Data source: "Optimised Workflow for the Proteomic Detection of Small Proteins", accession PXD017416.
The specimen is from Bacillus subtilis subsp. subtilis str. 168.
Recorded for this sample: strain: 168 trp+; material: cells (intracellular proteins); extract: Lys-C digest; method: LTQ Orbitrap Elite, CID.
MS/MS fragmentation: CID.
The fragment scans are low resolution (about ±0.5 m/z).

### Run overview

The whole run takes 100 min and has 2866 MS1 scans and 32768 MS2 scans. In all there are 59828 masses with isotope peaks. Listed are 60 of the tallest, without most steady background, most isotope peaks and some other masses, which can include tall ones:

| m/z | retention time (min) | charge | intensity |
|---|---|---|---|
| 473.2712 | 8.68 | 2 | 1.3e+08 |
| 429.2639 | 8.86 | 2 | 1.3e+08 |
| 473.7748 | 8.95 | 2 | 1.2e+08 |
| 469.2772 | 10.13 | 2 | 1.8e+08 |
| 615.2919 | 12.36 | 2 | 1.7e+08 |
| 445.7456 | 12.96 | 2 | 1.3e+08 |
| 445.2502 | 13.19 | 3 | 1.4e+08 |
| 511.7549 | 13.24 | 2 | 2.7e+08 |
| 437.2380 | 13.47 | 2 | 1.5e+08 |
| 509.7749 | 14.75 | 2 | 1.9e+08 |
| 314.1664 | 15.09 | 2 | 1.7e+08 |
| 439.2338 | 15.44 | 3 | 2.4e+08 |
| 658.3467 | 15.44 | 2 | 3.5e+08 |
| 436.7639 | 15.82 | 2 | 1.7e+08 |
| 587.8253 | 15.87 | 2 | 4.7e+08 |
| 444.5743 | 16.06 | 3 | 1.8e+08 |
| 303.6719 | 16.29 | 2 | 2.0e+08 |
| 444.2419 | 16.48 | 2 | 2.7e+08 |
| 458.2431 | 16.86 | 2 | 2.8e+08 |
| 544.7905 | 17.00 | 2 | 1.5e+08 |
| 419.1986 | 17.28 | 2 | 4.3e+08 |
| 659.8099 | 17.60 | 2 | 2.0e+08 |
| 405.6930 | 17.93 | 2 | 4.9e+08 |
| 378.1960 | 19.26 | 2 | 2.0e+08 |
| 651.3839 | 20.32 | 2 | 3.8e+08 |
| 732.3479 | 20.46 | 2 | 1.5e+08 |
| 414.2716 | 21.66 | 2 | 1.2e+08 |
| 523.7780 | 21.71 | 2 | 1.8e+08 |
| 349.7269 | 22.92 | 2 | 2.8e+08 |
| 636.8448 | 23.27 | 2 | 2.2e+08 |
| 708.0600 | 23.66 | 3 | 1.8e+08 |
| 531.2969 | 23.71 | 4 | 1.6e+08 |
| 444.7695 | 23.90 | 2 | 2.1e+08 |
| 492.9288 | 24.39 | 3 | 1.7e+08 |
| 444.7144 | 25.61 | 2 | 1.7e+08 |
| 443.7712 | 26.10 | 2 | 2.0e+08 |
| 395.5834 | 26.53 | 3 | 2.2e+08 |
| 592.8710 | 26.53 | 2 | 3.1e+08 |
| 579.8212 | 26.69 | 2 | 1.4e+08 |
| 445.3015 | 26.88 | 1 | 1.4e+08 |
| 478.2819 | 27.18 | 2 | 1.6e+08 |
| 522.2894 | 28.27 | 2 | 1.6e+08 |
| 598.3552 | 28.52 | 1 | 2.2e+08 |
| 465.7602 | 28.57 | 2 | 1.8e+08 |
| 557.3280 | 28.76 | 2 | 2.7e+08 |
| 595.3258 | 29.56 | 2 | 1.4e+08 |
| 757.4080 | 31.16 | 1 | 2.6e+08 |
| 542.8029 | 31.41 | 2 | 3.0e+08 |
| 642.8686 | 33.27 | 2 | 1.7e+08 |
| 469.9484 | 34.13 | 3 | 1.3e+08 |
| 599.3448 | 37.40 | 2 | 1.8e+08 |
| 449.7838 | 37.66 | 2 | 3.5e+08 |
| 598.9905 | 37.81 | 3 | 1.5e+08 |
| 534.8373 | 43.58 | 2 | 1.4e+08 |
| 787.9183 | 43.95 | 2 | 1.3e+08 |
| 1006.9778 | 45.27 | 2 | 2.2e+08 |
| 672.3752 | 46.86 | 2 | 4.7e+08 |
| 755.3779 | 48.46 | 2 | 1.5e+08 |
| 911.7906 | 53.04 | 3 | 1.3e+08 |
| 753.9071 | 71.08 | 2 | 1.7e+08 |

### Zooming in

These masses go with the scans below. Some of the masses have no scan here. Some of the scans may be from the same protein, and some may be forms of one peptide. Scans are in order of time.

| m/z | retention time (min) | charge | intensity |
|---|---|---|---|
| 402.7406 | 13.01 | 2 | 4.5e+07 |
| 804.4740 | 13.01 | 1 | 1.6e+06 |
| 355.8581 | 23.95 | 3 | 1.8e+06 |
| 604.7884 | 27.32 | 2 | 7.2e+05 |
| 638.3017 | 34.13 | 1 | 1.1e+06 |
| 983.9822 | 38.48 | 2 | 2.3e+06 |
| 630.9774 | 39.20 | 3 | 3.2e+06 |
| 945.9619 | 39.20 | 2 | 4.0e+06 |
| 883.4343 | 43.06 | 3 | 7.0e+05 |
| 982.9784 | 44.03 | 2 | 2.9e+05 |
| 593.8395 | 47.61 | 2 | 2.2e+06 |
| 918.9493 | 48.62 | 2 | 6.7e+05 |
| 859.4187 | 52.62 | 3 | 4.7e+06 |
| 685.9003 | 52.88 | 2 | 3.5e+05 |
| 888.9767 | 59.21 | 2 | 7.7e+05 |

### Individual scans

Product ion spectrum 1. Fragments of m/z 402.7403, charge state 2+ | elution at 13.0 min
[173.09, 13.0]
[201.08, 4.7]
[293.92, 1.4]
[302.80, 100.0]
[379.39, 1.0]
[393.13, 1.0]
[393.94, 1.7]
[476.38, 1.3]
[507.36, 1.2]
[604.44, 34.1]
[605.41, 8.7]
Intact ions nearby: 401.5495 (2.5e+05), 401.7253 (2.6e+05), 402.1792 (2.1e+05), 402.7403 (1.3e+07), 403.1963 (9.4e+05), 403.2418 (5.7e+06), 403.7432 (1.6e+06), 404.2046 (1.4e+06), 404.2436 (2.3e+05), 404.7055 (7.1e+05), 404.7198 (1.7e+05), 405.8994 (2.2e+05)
Candidates, best first:
#1 SIPGFRK 0.95
Source protein: Trigger factor (tig, P80698)
Identified fragments: y5+ at 604.44, y5++ at 302.80, b2+ at 201.08, a2+ at 173.09, y5+ isotope at 605.41

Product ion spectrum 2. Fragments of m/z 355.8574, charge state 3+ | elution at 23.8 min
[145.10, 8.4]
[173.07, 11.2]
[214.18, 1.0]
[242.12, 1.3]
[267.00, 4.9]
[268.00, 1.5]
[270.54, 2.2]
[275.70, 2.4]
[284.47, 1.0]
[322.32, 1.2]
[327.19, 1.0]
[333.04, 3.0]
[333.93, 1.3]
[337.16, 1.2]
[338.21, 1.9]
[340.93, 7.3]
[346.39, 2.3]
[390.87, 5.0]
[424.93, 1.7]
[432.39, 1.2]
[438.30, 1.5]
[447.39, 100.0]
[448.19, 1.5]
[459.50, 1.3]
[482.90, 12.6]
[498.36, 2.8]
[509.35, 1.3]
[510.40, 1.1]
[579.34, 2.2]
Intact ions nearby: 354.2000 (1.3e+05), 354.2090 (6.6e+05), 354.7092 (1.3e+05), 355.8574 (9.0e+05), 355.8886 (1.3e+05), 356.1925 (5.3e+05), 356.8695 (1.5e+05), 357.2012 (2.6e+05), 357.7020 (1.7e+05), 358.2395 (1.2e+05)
Candidates, best first:
#1 TALDDAFK(+57.02)K 0.45
#2 TALDD(+57.02)AFKK 0.20
#3 something else 0.35
Source protein: Trigger factor (tig, P80698), if the peptide is right
Identified fragments for the first candidate: y4++ at 275.70, y5++ at 333.04, y6++ at 390.87, y7++ at 447.39, y8++ at 482.90, b2+ at 173.07, b5-H2O+ at 498.36, a2+ at 145.10

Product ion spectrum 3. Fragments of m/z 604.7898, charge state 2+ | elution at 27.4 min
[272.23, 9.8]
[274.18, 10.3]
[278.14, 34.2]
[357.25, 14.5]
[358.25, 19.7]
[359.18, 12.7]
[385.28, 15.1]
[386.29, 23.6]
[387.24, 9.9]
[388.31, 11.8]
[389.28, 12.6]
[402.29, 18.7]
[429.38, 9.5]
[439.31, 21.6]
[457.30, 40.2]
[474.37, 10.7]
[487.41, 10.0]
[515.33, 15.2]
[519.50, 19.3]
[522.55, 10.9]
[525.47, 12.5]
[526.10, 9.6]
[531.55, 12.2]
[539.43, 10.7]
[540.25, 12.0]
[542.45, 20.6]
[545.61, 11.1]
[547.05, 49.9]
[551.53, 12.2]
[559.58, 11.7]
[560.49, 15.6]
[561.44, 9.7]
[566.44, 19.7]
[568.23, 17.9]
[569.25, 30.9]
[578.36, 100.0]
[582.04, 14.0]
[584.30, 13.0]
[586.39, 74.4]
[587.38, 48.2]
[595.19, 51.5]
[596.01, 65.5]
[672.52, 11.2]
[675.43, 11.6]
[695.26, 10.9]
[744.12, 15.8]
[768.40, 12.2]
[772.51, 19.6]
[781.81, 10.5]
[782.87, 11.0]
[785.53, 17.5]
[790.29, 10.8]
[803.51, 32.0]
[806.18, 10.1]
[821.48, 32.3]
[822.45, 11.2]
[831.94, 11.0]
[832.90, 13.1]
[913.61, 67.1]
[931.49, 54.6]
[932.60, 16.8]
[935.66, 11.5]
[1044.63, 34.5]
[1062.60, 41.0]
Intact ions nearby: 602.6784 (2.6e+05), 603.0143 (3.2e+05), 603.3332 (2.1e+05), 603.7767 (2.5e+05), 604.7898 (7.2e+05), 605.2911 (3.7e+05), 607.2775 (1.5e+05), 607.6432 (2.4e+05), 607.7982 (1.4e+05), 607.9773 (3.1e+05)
Candidates, best first:
#1 EFEQRLQMQ 0.99
Source protein: Trigger factor (tig, P80698)
Identified fragments: y2+ at 278.14, y5+ at 675.43, y6+ at 803.51, b7+ at 931.49, b8+ at 1062.60, y3-NH3+ at 389.28, b3-H2O+ or y3-H2O+ at 388.31, y6++ or b6++ at 402.29, b6-H2O+ or y6-H2O+ at 785.53, precursor-H2O++ at 596.01

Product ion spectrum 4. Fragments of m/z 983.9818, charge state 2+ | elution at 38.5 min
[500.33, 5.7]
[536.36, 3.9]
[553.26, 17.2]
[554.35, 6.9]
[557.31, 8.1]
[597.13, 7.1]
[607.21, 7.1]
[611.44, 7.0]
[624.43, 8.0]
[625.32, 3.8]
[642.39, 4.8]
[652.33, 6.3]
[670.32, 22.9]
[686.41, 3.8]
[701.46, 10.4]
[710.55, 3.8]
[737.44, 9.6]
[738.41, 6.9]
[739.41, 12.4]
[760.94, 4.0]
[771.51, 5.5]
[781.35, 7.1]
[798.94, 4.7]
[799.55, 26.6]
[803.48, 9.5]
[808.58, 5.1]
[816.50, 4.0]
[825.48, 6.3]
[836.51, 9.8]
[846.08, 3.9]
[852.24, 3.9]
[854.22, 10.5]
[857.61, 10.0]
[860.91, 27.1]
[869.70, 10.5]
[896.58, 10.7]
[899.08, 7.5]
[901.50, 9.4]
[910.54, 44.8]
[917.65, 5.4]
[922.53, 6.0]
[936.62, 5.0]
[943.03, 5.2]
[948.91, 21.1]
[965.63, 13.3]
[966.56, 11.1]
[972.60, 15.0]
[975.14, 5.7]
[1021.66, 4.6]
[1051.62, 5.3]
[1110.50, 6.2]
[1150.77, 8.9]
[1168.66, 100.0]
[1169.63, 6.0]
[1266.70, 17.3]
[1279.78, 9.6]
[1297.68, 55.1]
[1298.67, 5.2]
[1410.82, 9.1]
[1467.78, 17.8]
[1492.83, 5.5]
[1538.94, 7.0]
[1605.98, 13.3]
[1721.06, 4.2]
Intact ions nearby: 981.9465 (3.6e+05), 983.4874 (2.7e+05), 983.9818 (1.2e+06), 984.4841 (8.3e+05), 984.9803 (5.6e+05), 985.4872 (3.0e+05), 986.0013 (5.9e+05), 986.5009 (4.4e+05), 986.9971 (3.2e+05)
Candidates, best first:
#1 AVEEAGIEPVDRPEIDVE 0.99
Source protein: Trigger factor (tig, P80698)
Identified fragments: y6+ at 701.46, y7+ at 857.61, y8+ at 972.60, y9++ at 536.36, y10+ at 1168.66, y11+ at 1297.68, y12+ at 1410.82, y13+ at 1467.78, y14+ at 1538.94, y16++ at 899.08, y17++ at 948.91, b5+ at 500.33, b6+ at 557.31, b7+ at 670.32, b8+ at 799.55, b9+ at 896.58, b11+ at 1110.50, b12+ at 1266.70, b14+ at 1492.83, b15+ at 1605.98, b15++ at 803.48, b16+ at 1721.06, b17++ at 910.54, y10-H2O+ at 1150.77, y11-H2O+ at 1279.78, b7-H2O+ at 652.33, b8-H2O+ at 781.35, a7+ at 642.39, a8+ at 771.51, precursor-H2O++ at 975.14, y10+ isotope at 1169.63, y11+ isotope at 1298.67

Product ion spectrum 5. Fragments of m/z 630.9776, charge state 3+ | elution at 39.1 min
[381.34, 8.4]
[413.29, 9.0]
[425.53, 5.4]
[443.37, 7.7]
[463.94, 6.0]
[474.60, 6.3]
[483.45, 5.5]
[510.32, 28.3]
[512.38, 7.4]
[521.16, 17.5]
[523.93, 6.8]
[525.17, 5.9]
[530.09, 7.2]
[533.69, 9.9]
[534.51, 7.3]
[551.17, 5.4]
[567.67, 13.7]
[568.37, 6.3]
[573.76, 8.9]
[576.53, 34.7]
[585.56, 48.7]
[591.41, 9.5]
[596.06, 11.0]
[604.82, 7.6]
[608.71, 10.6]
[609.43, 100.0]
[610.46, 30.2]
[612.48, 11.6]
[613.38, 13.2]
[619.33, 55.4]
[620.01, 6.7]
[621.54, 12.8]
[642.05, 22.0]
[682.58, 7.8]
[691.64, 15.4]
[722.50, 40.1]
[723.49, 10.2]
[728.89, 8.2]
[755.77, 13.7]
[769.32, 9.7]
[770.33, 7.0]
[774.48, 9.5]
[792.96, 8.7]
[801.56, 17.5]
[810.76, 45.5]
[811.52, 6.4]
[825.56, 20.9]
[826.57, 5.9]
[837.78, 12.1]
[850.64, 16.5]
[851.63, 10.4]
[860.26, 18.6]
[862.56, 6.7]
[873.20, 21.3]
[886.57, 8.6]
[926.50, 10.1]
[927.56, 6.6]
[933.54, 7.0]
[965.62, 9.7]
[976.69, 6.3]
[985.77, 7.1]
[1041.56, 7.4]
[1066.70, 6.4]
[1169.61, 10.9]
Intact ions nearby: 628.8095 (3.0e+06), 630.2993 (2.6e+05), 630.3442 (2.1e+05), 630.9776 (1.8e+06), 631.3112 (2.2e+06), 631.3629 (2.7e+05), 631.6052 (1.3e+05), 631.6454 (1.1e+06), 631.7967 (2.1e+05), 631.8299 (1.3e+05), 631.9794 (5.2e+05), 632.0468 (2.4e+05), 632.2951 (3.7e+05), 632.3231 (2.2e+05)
Candidates, best first:
#1 GDVYRYATDQIVEYAK 0.99
Source protein: Adenine phosphoribosyltransferase (apt, O34443)
Identified fragments: y3+ at 381.34, y4+ at 510.32, y5+ at 609.43, y6+ at 722.50, y7+ at 850.64, y8+ at 965.62, y8++ at 483.45, y9+ at 1066.70, y12++ at 728.89, y13++ at 810.76, y14++ at 860.26, y14+++ at 573.76, b5+ at 591.41, b7+ at 825.56, b7++ at 413.29, b8+ at 926.50, b8++ at 463.94, b9+ at 1041.56, b10+ at 1169.61, b10++ at 585.56, b12++ at 691.64, b14++ at 837.78, b15++ at 873.20, y13-H2O++ at 801.56, b9-H2O++ at 512.38, b10-H2O++ at 576.53, b12-H2O++ at 682.58, b11++ or y11-H2O++ at 642.05, y5+ isotope at 610.46, y6+ isotope at 723.49, b7+ isotope at 826.57, y7+ isotope at 851.63, b8+ isotope at 927.56

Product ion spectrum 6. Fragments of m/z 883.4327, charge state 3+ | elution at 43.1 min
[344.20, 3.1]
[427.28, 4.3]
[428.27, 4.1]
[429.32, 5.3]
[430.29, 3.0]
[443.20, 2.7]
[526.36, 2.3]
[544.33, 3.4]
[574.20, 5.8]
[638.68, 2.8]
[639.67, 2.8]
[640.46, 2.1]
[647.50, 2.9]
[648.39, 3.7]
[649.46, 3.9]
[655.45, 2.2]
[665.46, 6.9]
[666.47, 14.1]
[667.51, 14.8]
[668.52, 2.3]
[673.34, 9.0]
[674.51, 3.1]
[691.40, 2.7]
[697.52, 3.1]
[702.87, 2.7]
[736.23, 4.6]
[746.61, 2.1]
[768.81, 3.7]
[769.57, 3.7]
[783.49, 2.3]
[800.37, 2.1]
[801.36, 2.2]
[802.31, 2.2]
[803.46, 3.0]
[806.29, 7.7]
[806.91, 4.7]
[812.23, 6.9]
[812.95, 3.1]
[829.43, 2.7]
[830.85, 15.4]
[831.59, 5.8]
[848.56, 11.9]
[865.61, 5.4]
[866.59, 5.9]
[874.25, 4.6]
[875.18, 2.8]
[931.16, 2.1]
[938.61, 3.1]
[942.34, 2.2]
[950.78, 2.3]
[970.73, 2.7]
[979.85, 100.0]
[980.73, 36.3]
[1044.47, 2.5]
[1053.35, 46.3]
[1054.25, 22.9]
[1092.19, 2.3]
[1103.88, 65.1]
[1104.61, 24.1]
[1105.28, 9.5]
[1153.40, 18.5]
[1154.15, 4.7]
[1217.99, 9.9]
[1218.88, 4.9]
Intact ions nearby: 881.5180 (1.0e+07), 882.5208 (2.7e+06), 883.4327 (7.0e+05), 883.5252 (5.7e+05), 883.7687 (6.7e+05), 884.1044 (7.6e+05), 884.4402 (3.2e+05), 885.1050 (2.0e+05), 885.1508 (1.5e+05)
Candidates, best first: not identified

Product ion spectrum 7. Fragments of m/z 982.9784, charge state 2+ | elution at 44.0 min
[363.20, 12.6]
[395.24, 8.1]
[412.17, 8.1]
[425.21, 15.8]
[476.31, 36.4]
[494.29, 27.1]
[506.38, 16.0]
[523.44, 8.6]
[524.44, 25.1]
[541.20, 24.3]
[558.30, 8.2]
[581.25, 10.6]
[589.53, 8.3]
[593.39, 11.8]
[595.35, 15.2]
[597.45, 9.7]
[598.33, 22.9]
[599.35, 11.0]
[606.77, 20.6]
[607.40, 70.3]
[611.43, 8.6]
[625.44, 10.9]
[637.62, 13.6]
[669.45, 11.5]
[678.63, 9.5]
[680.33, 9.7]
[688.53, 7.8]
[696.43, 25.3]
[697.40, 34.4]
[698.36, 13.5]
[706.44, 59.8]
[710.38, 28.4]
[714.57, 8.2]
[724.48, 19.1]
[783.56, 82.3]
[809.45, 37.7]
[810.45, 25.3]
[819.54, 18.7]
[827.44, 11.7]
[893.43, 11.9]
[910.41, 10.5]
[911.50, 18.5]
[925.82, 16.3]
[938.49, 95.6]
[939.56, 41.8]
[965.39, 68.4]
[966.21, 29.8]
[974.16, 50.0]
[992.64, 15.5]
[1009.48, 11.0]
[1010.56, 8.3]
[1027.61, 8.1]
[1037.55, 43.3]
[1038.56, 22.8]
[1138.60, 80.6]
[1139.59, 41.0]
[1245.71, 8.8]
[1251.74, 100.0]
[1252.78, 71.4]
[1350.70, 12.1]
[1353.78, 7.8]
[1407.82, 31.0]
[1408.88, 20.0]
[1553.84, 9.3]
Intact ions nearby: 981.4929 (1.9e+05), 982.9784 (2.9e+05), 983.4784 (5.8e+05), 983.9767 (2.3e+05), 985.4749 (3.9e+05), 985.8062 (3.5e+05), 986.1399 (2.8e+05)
Candidates, best first:
#1 QEGNEGVLTVEVDAETFK 0.99
Source protein: Trigger factor (tig, P80698)
Identified fragments: y3+ at 395.24, y4+ at 524.44, y5+ at 595.35, y6+ at 710.38, y7+ at 809.45, y8+ at 938.49, y9+ at 1037.55, y10+ at 1138.60, y11+ at 1251.74, y12+ at 1350.70, y13+ at 1407.82, b5+ at 558.30, b8+ at 827.44, b10+ at 1027.61, y4-H2O+ at 506.38, b4-NH3+ at 412.17, b5-NH3+ at 541.20, b6-NH3+ at 598.33, b7-H2O+ at 696.43, b7-NH3+ at 697.40, b9-NH3+ at 911.50, b10-H2O+ at 1009.48, b13-NH3+ at 1353.78, b15-NH3+ at 1553.84, precursor-H2O++ at 974.16, b6-NH3+ isotope at 599.35, b7-NH3+ isotope at 698.36, y8+ isotope at 939.56, y9+ isotope at 1038.56, y10+ isotope at 1139.59, y11+ isotope at 1252.78, y13+ isotope at 1408.88

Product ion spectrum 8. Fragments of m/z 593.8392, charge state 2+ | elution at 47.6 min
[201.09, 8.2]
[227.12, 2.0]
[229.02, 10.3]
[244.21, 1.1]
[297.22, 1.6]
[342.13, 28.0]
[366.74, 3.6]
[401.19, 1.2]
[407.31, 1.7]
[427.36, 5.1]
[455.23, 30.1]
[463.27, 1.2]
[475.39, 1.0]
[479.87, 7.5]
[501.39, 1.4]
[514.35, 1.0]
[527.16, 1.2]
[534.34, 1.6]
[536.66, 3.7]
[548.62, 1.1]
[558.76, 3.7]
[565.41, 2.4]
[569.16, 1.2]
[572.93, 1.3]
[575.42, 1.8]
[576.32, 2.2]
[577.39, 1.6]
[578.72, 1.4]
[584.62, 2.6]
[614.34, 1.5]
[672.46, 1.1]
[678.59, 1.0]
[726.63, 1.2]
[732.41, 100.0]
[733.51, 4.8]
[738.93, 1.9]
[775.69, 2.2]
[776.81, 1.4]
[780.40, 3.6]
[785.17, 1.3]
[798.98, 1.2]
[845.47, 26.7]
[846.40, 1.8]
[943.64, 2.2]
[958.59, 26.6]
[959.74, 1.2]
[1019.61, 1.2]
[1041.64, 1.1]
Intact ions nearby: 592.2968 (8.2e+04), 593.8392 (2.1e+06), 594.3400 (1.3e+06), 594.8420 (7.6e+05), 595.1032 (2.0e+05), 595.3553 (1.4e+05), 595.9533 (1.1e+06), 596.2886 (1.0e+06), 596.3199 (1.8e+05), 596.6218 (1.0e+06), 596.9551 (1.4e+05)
Candidates, best first:
#1 DILLPVEYPK 0.99
Source protein: Trigger factor (tig, P80698)
Identified fragments: y6+ at 732.41, y6++ at 366.74, y7+ at 845.47, y8+ at 958.59, y8++ at 479.87, y9++ at 536.66, b2+ at 229.02, b3+ at 342.13, b4+ at 455.23, b7+ at 780.40, b8+ at 943.64, a2+ at 201.09, a4+ at 427.36, y6+ isotope at 733.51, y7+ isotope at 846.40, y8+ isotope at 959.74

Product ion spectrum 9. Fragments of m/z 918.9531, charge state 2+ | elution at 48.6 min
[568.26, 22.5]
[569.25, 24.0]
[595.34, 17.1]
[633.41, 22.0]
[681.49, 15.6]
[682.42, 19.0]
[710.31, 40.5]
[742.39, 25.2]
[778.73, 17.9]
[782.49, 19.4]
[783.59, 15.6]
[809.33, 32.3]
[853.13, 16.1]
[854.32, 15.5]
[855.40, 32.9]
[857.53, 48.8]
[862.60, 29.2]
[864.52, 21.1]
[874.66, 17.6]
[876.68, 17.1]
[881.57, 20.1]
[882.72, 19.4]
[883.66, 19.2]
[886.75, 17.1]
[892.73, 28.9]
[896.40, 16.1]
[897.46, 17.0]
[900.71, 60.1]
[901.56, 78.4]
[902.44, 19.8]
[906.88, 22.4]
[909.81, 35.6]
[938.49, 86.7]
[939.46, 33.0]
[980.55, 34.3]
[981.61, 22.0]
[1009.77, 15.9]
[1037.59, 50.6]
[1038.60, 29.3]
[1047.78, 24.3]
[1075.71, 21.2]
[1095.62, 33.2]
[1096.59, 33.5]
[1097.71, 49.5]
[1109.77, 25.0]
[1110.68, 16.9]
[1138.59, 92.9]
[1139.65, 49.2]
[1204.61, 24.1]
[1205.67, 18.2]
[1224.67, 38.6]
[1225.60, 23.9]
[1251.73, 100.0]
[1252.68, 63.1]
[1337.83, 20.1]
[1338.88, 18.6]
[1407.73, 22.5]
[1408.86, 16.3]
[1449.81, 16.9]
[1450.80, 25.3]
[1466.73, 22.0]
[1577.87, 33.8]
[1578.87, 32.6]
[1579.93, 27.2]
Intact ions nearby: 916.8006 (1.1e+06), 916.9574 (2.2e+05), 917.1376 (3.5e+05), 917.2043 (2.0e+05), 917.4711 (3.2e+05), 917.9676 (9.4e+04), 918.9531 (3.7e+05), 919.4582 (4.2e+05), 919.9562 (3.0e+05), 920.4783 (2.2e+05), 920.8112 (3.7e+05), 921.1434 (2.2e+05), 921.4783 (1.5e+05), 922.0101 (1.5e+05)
Relative to scan 7, this peptide measures about 128.05 Da lighter. Shared peaks include scan 7's y5+, y6+, y7+, y8+, y9+, y10+, y11+ and y13+.
Candidates, best first:
#1 EGNEGVLTVEVDAETFK 0.90
Source protein: Trigger factor (tig, P80698)
Identified fragments: y5+ at 595.34, y6+ at 710.31, y7+ at 809.33, y8+ at 938.49, y9+ at 1037.59, y10+ at 1138.59, y11+ at 1251.73, y13+ at 1407.73, b6-H2O+ at 568.26, b6-NH3+ at 569.25, b7-H2O+ at 681.49, b7-NH3+ at 682.42, b8-H2O+ at 782.49, b9-H2O+ at 881.57, b12-H2O+ at 1224.67, precursor-H2O++ at 909.81, y8+ isotope at 939.46, y9+ isotope at 1038.60, y10+ isotope at 1139.65, y11+ isotope at 1252.68, y13+ isotope at 1408.86

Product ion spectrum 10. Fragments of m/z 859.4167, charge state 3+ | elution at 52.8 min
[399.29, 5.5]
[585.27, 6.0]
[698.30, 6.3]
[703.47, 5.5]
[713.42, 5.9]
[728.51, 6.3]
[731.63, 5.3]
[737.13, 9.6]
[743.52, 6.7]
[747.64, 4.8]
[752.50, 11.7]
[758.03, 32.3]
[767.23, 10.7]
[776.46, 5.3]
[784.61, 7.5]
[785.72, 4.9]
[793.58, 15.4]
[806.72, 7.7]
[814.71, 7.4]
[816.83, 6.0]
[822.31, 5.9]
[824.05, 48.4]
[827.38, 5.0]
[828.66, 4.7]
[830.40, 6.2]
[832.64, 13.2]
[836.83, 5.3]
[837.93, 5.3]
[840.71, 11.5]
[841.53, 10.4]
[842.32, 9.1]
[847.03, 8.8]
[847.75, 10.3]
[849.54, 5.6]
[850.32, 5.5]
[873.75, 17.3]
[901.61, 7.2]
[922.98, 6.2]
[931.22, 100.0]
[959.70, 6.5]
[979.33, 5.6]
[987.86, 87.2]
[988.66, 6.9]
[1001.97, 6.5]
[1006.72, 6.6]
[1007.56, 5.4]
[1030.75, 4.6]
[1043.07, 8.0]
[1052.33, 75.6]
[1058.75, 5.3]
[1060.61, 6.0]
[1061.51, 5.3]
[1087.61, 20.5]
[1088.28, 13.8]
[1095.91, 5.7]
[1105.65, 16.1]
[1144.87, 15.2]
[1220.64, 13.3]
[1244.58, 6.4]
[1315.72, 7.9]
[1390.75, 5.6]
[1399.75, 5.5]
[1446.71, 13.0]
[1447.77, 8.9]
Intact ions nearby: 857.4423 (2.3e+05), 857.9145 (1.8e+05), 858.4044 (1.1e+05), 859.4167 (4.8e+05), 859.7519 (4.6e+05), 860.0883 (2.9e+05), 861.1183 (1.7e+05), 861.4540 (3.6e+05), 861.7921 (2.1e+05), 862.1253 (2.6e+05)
Candidates, best first:
#1 ASENAEIDVPQAMVDTELDRMLK selected as M+1 0.55
#2 something else 0.45
Source protein: Trigger factor (tig, P80698), if the peptide is right
Identified fragments: y14++ at 824.05, y15++ at 873.75, y16++ at 931.22, y17++ at 987.86, y18++ at 1052.33, y19++ at 1087.61, y20++ at 1144.87, b8+ at 830.40, b14++ at 728.51, b6-NH3+ at 585.27, b7-NH3+ at 698.30, b16-H2O++ at 827.38

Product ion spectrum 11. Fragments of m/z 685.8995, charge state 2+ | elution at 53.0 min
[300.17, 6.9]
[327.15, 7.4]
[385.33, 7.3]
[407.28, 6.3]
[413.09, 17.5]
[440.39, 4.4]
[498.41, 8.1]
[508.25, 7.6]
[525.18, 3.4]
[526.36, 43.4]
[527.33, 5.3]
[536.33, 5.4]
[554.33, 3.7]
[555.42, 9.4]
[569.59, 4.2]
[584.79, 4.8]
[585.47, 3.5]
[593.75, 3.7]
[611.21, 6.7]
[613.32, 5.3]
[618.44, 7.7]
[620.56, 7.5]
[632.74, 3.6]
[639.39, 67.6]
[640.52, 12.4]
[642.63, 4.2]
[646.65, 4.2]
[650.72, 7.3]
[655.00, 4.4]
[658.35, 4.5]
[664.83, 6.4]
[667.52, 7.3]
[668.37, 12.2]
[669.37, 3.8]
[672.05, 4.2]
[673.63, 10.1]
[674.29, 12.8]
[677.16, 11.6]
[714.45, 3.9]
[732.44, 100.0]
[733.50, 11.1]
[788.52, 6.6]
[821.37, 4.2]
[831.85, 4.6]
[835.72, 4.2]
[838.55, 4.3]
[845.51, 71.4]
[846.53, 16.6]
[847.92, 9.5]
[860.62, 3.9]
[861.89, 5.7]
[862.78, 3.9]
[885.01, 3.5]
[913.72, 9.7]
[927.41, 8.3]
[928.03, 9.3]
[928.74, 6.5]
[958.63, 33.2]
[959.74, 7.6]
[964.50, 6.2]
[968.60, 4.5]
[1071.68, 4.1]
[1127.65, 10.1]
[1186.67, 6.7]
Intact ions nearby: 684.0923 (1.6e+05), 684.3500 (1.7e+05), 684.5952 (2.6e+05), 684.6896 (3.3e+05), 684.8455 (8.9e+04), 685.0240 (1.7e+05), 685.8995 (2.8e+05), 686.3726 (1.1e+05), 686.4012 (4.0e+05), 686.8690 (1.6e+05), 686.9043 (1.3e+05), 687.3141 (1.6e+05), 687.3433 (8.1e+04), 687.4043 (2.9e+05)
Relative to scan 8, the neutral mass is about 184.12 Da heavier. The peaks in common include that scan's y6+, y7+ and y8+. Shifted by that mass: scan 8's b2+ to 413.09 (b4+ here), b3+ to 526.36 (b5+ here), b4+ to 639.39 (b6+ here), b7+ to 964.50 (b9+ here), b8+ to 1127.65 (b10+ here).
Candidates, best first:
#1 ALDILLPVEYPK 0.99
Source protein: Trigger factor (tig, P80698)
Identified fragments: y3+ at 407.28, y4+ at 536.33, y6+ at 732.44, y7+ at 845.51, y8+ at 958.63, y9+ at 1071.68, y10+ at 1186.67, b3+ at 300.17, b4+ at 413.09, b5+ at 526.36, b6+ at 639.39, b9+ at 964.50, b10+ at 1127.65, y5-NH3+ at 618.44, y6-H2O+ at 714.45, b5-H2O+ at 508.25, a4+ at 385.33, a5+ at 498.41, precursor-H2O++ at 677.16, b5+ isotope at 527.33, b6+ isotope at 640.52, y6+ isotope at 733.50, y7+ isotope at 846.53, y8+ isotope at 959.74

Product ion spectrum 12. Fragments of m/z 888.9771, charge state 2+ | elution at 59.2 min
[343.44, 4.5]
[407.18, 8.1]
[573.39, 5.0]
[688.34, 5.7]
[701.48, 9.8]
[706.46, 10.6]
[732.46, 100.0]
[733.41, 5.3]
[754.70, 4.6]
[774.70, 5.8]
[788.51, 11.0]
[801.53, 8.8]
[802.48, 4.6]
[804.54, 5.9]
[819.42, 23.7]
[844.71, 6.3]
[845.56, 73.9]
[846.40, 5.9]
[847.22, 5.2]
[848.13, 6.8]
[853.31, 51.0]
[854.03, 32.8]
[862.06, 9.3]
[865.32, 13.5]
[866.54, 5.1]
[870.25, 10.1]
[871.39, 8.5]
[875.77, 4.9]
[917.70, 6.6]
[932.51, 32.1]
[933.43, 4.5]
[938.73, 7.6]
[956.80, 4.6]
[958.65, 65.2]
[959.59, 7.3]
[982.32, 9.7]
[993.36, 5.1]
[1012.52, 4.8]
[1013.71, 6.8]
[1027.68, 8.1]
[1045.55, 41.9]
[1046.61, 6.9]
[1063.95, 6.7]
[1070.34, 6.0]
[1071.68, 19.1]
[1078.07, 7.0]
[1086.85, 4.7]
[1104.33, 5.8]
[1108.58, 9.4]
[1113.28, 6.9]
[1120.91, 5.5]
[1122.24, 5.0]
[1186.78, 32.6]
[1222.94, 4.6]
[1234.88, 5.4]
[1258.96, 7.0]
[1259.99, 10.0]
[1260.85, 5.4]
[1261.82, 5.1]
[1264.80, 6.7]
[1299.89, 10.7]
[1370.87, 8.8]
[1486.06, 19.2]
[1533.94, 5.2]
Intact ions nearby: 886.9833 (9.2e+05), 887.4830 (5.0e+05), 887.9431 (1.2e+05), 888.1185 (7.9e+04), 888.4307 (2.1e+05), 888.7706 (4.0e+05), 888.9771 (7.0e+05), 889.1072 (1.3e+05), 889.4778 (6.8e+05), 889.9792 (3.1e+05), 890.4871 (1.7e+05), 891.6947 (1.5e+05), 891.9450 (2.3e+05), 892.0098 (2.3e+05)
Compared with scan 11, the neutral mass is about 406.16 Da heavier. The peaks in common include scan 11's y6+, y7+, y8+, y9+ and y10+. Shifted by that mass: scan 11's b3+ to 706.46 (b6+ here), b4+ to 819.42 (b7+ here), b5+ to 932.51 (b8+ here), b6+ to 1045.55 (b9+ here), b10+ to 1533.94 (b13+ here).
Candidates, best first:
#1 YQDALDILLPVEYPK 0.99
Source protein: Trigger factor (tig, P80698)
Identified fragments: y6+ at 732.46, y7+ at 845.56, y8+ at 958.65, y9+ at 1071.68, y10+ at 1186.78, y11+ at 1299.89, y12+ at 1370.87, y13+ at 1486.06, b6+ at 706.46, b7+ at 819.42, b8+ at 932.51, b9+ at 1045.55, b13+ at 1533.94, b5-H2O+ at 573.39, b6-H2O+ at 688.34, b7-H2O+ at 801.53, b9-H2O+ at 1027.68, b3+ or y3+ at 407.18, y6+ isotope at 733.41, y7+ isotope at 846.40, b8+ isotope at 933.43, y8+ isotope at 959.59, b9+ isotope at 1046.61

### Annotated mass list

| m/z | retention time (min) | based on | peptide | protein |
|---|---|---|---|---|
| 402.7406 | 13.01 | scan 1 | SIPGFRK | tig |
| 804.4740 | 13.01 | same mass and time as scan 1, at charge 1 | SIPGFRK | tig |
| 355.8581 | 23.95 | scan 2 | TALDDAFK(+57.02)K (only a guess) | tig, if the peptide is right |
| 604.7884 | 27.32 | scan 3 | EFEQRLQMQ | tig |
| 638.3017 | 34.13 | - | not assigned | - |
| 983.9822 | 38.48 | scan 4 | AVEEAGIEPVDRPEIDVE | tig |
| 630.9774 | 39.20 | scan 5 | GDVYRYATDQIVEYAK | apt |
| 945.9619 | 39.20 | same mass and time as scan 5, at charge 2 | GDVYRYATDQIVEYAK | apt |
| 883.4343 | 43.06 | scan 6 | not assigned | - |
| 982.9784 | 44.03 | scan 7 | QEGNEGVLTVEVDAETFK | tig |
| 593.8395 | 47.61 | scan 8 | DILLPVEYPK | tig |
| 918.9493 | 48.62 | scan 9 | EGNEGVLTVEVDAETFK | tig |
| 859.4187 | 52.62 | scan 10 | ASENAEIDVPQAMVDTELDRMLK selected as M+1 (uncertain) | tig, if the peptide is right |
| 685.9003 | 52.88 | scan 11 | ALDILLPVEYPK | tig |
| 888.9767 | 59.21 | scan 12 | YQDALDILLPVEYPK | tig |

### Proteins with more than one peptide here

- Scans 1, 3, 4, 7, 8, 9, 11 and 12: 8 peptides of Trigger factor (tig, P80698). These scans cover residues 8-25, 40-46, 64-96 and 319-327 of its 424 residues. Scans 2 and 10 may belong here too.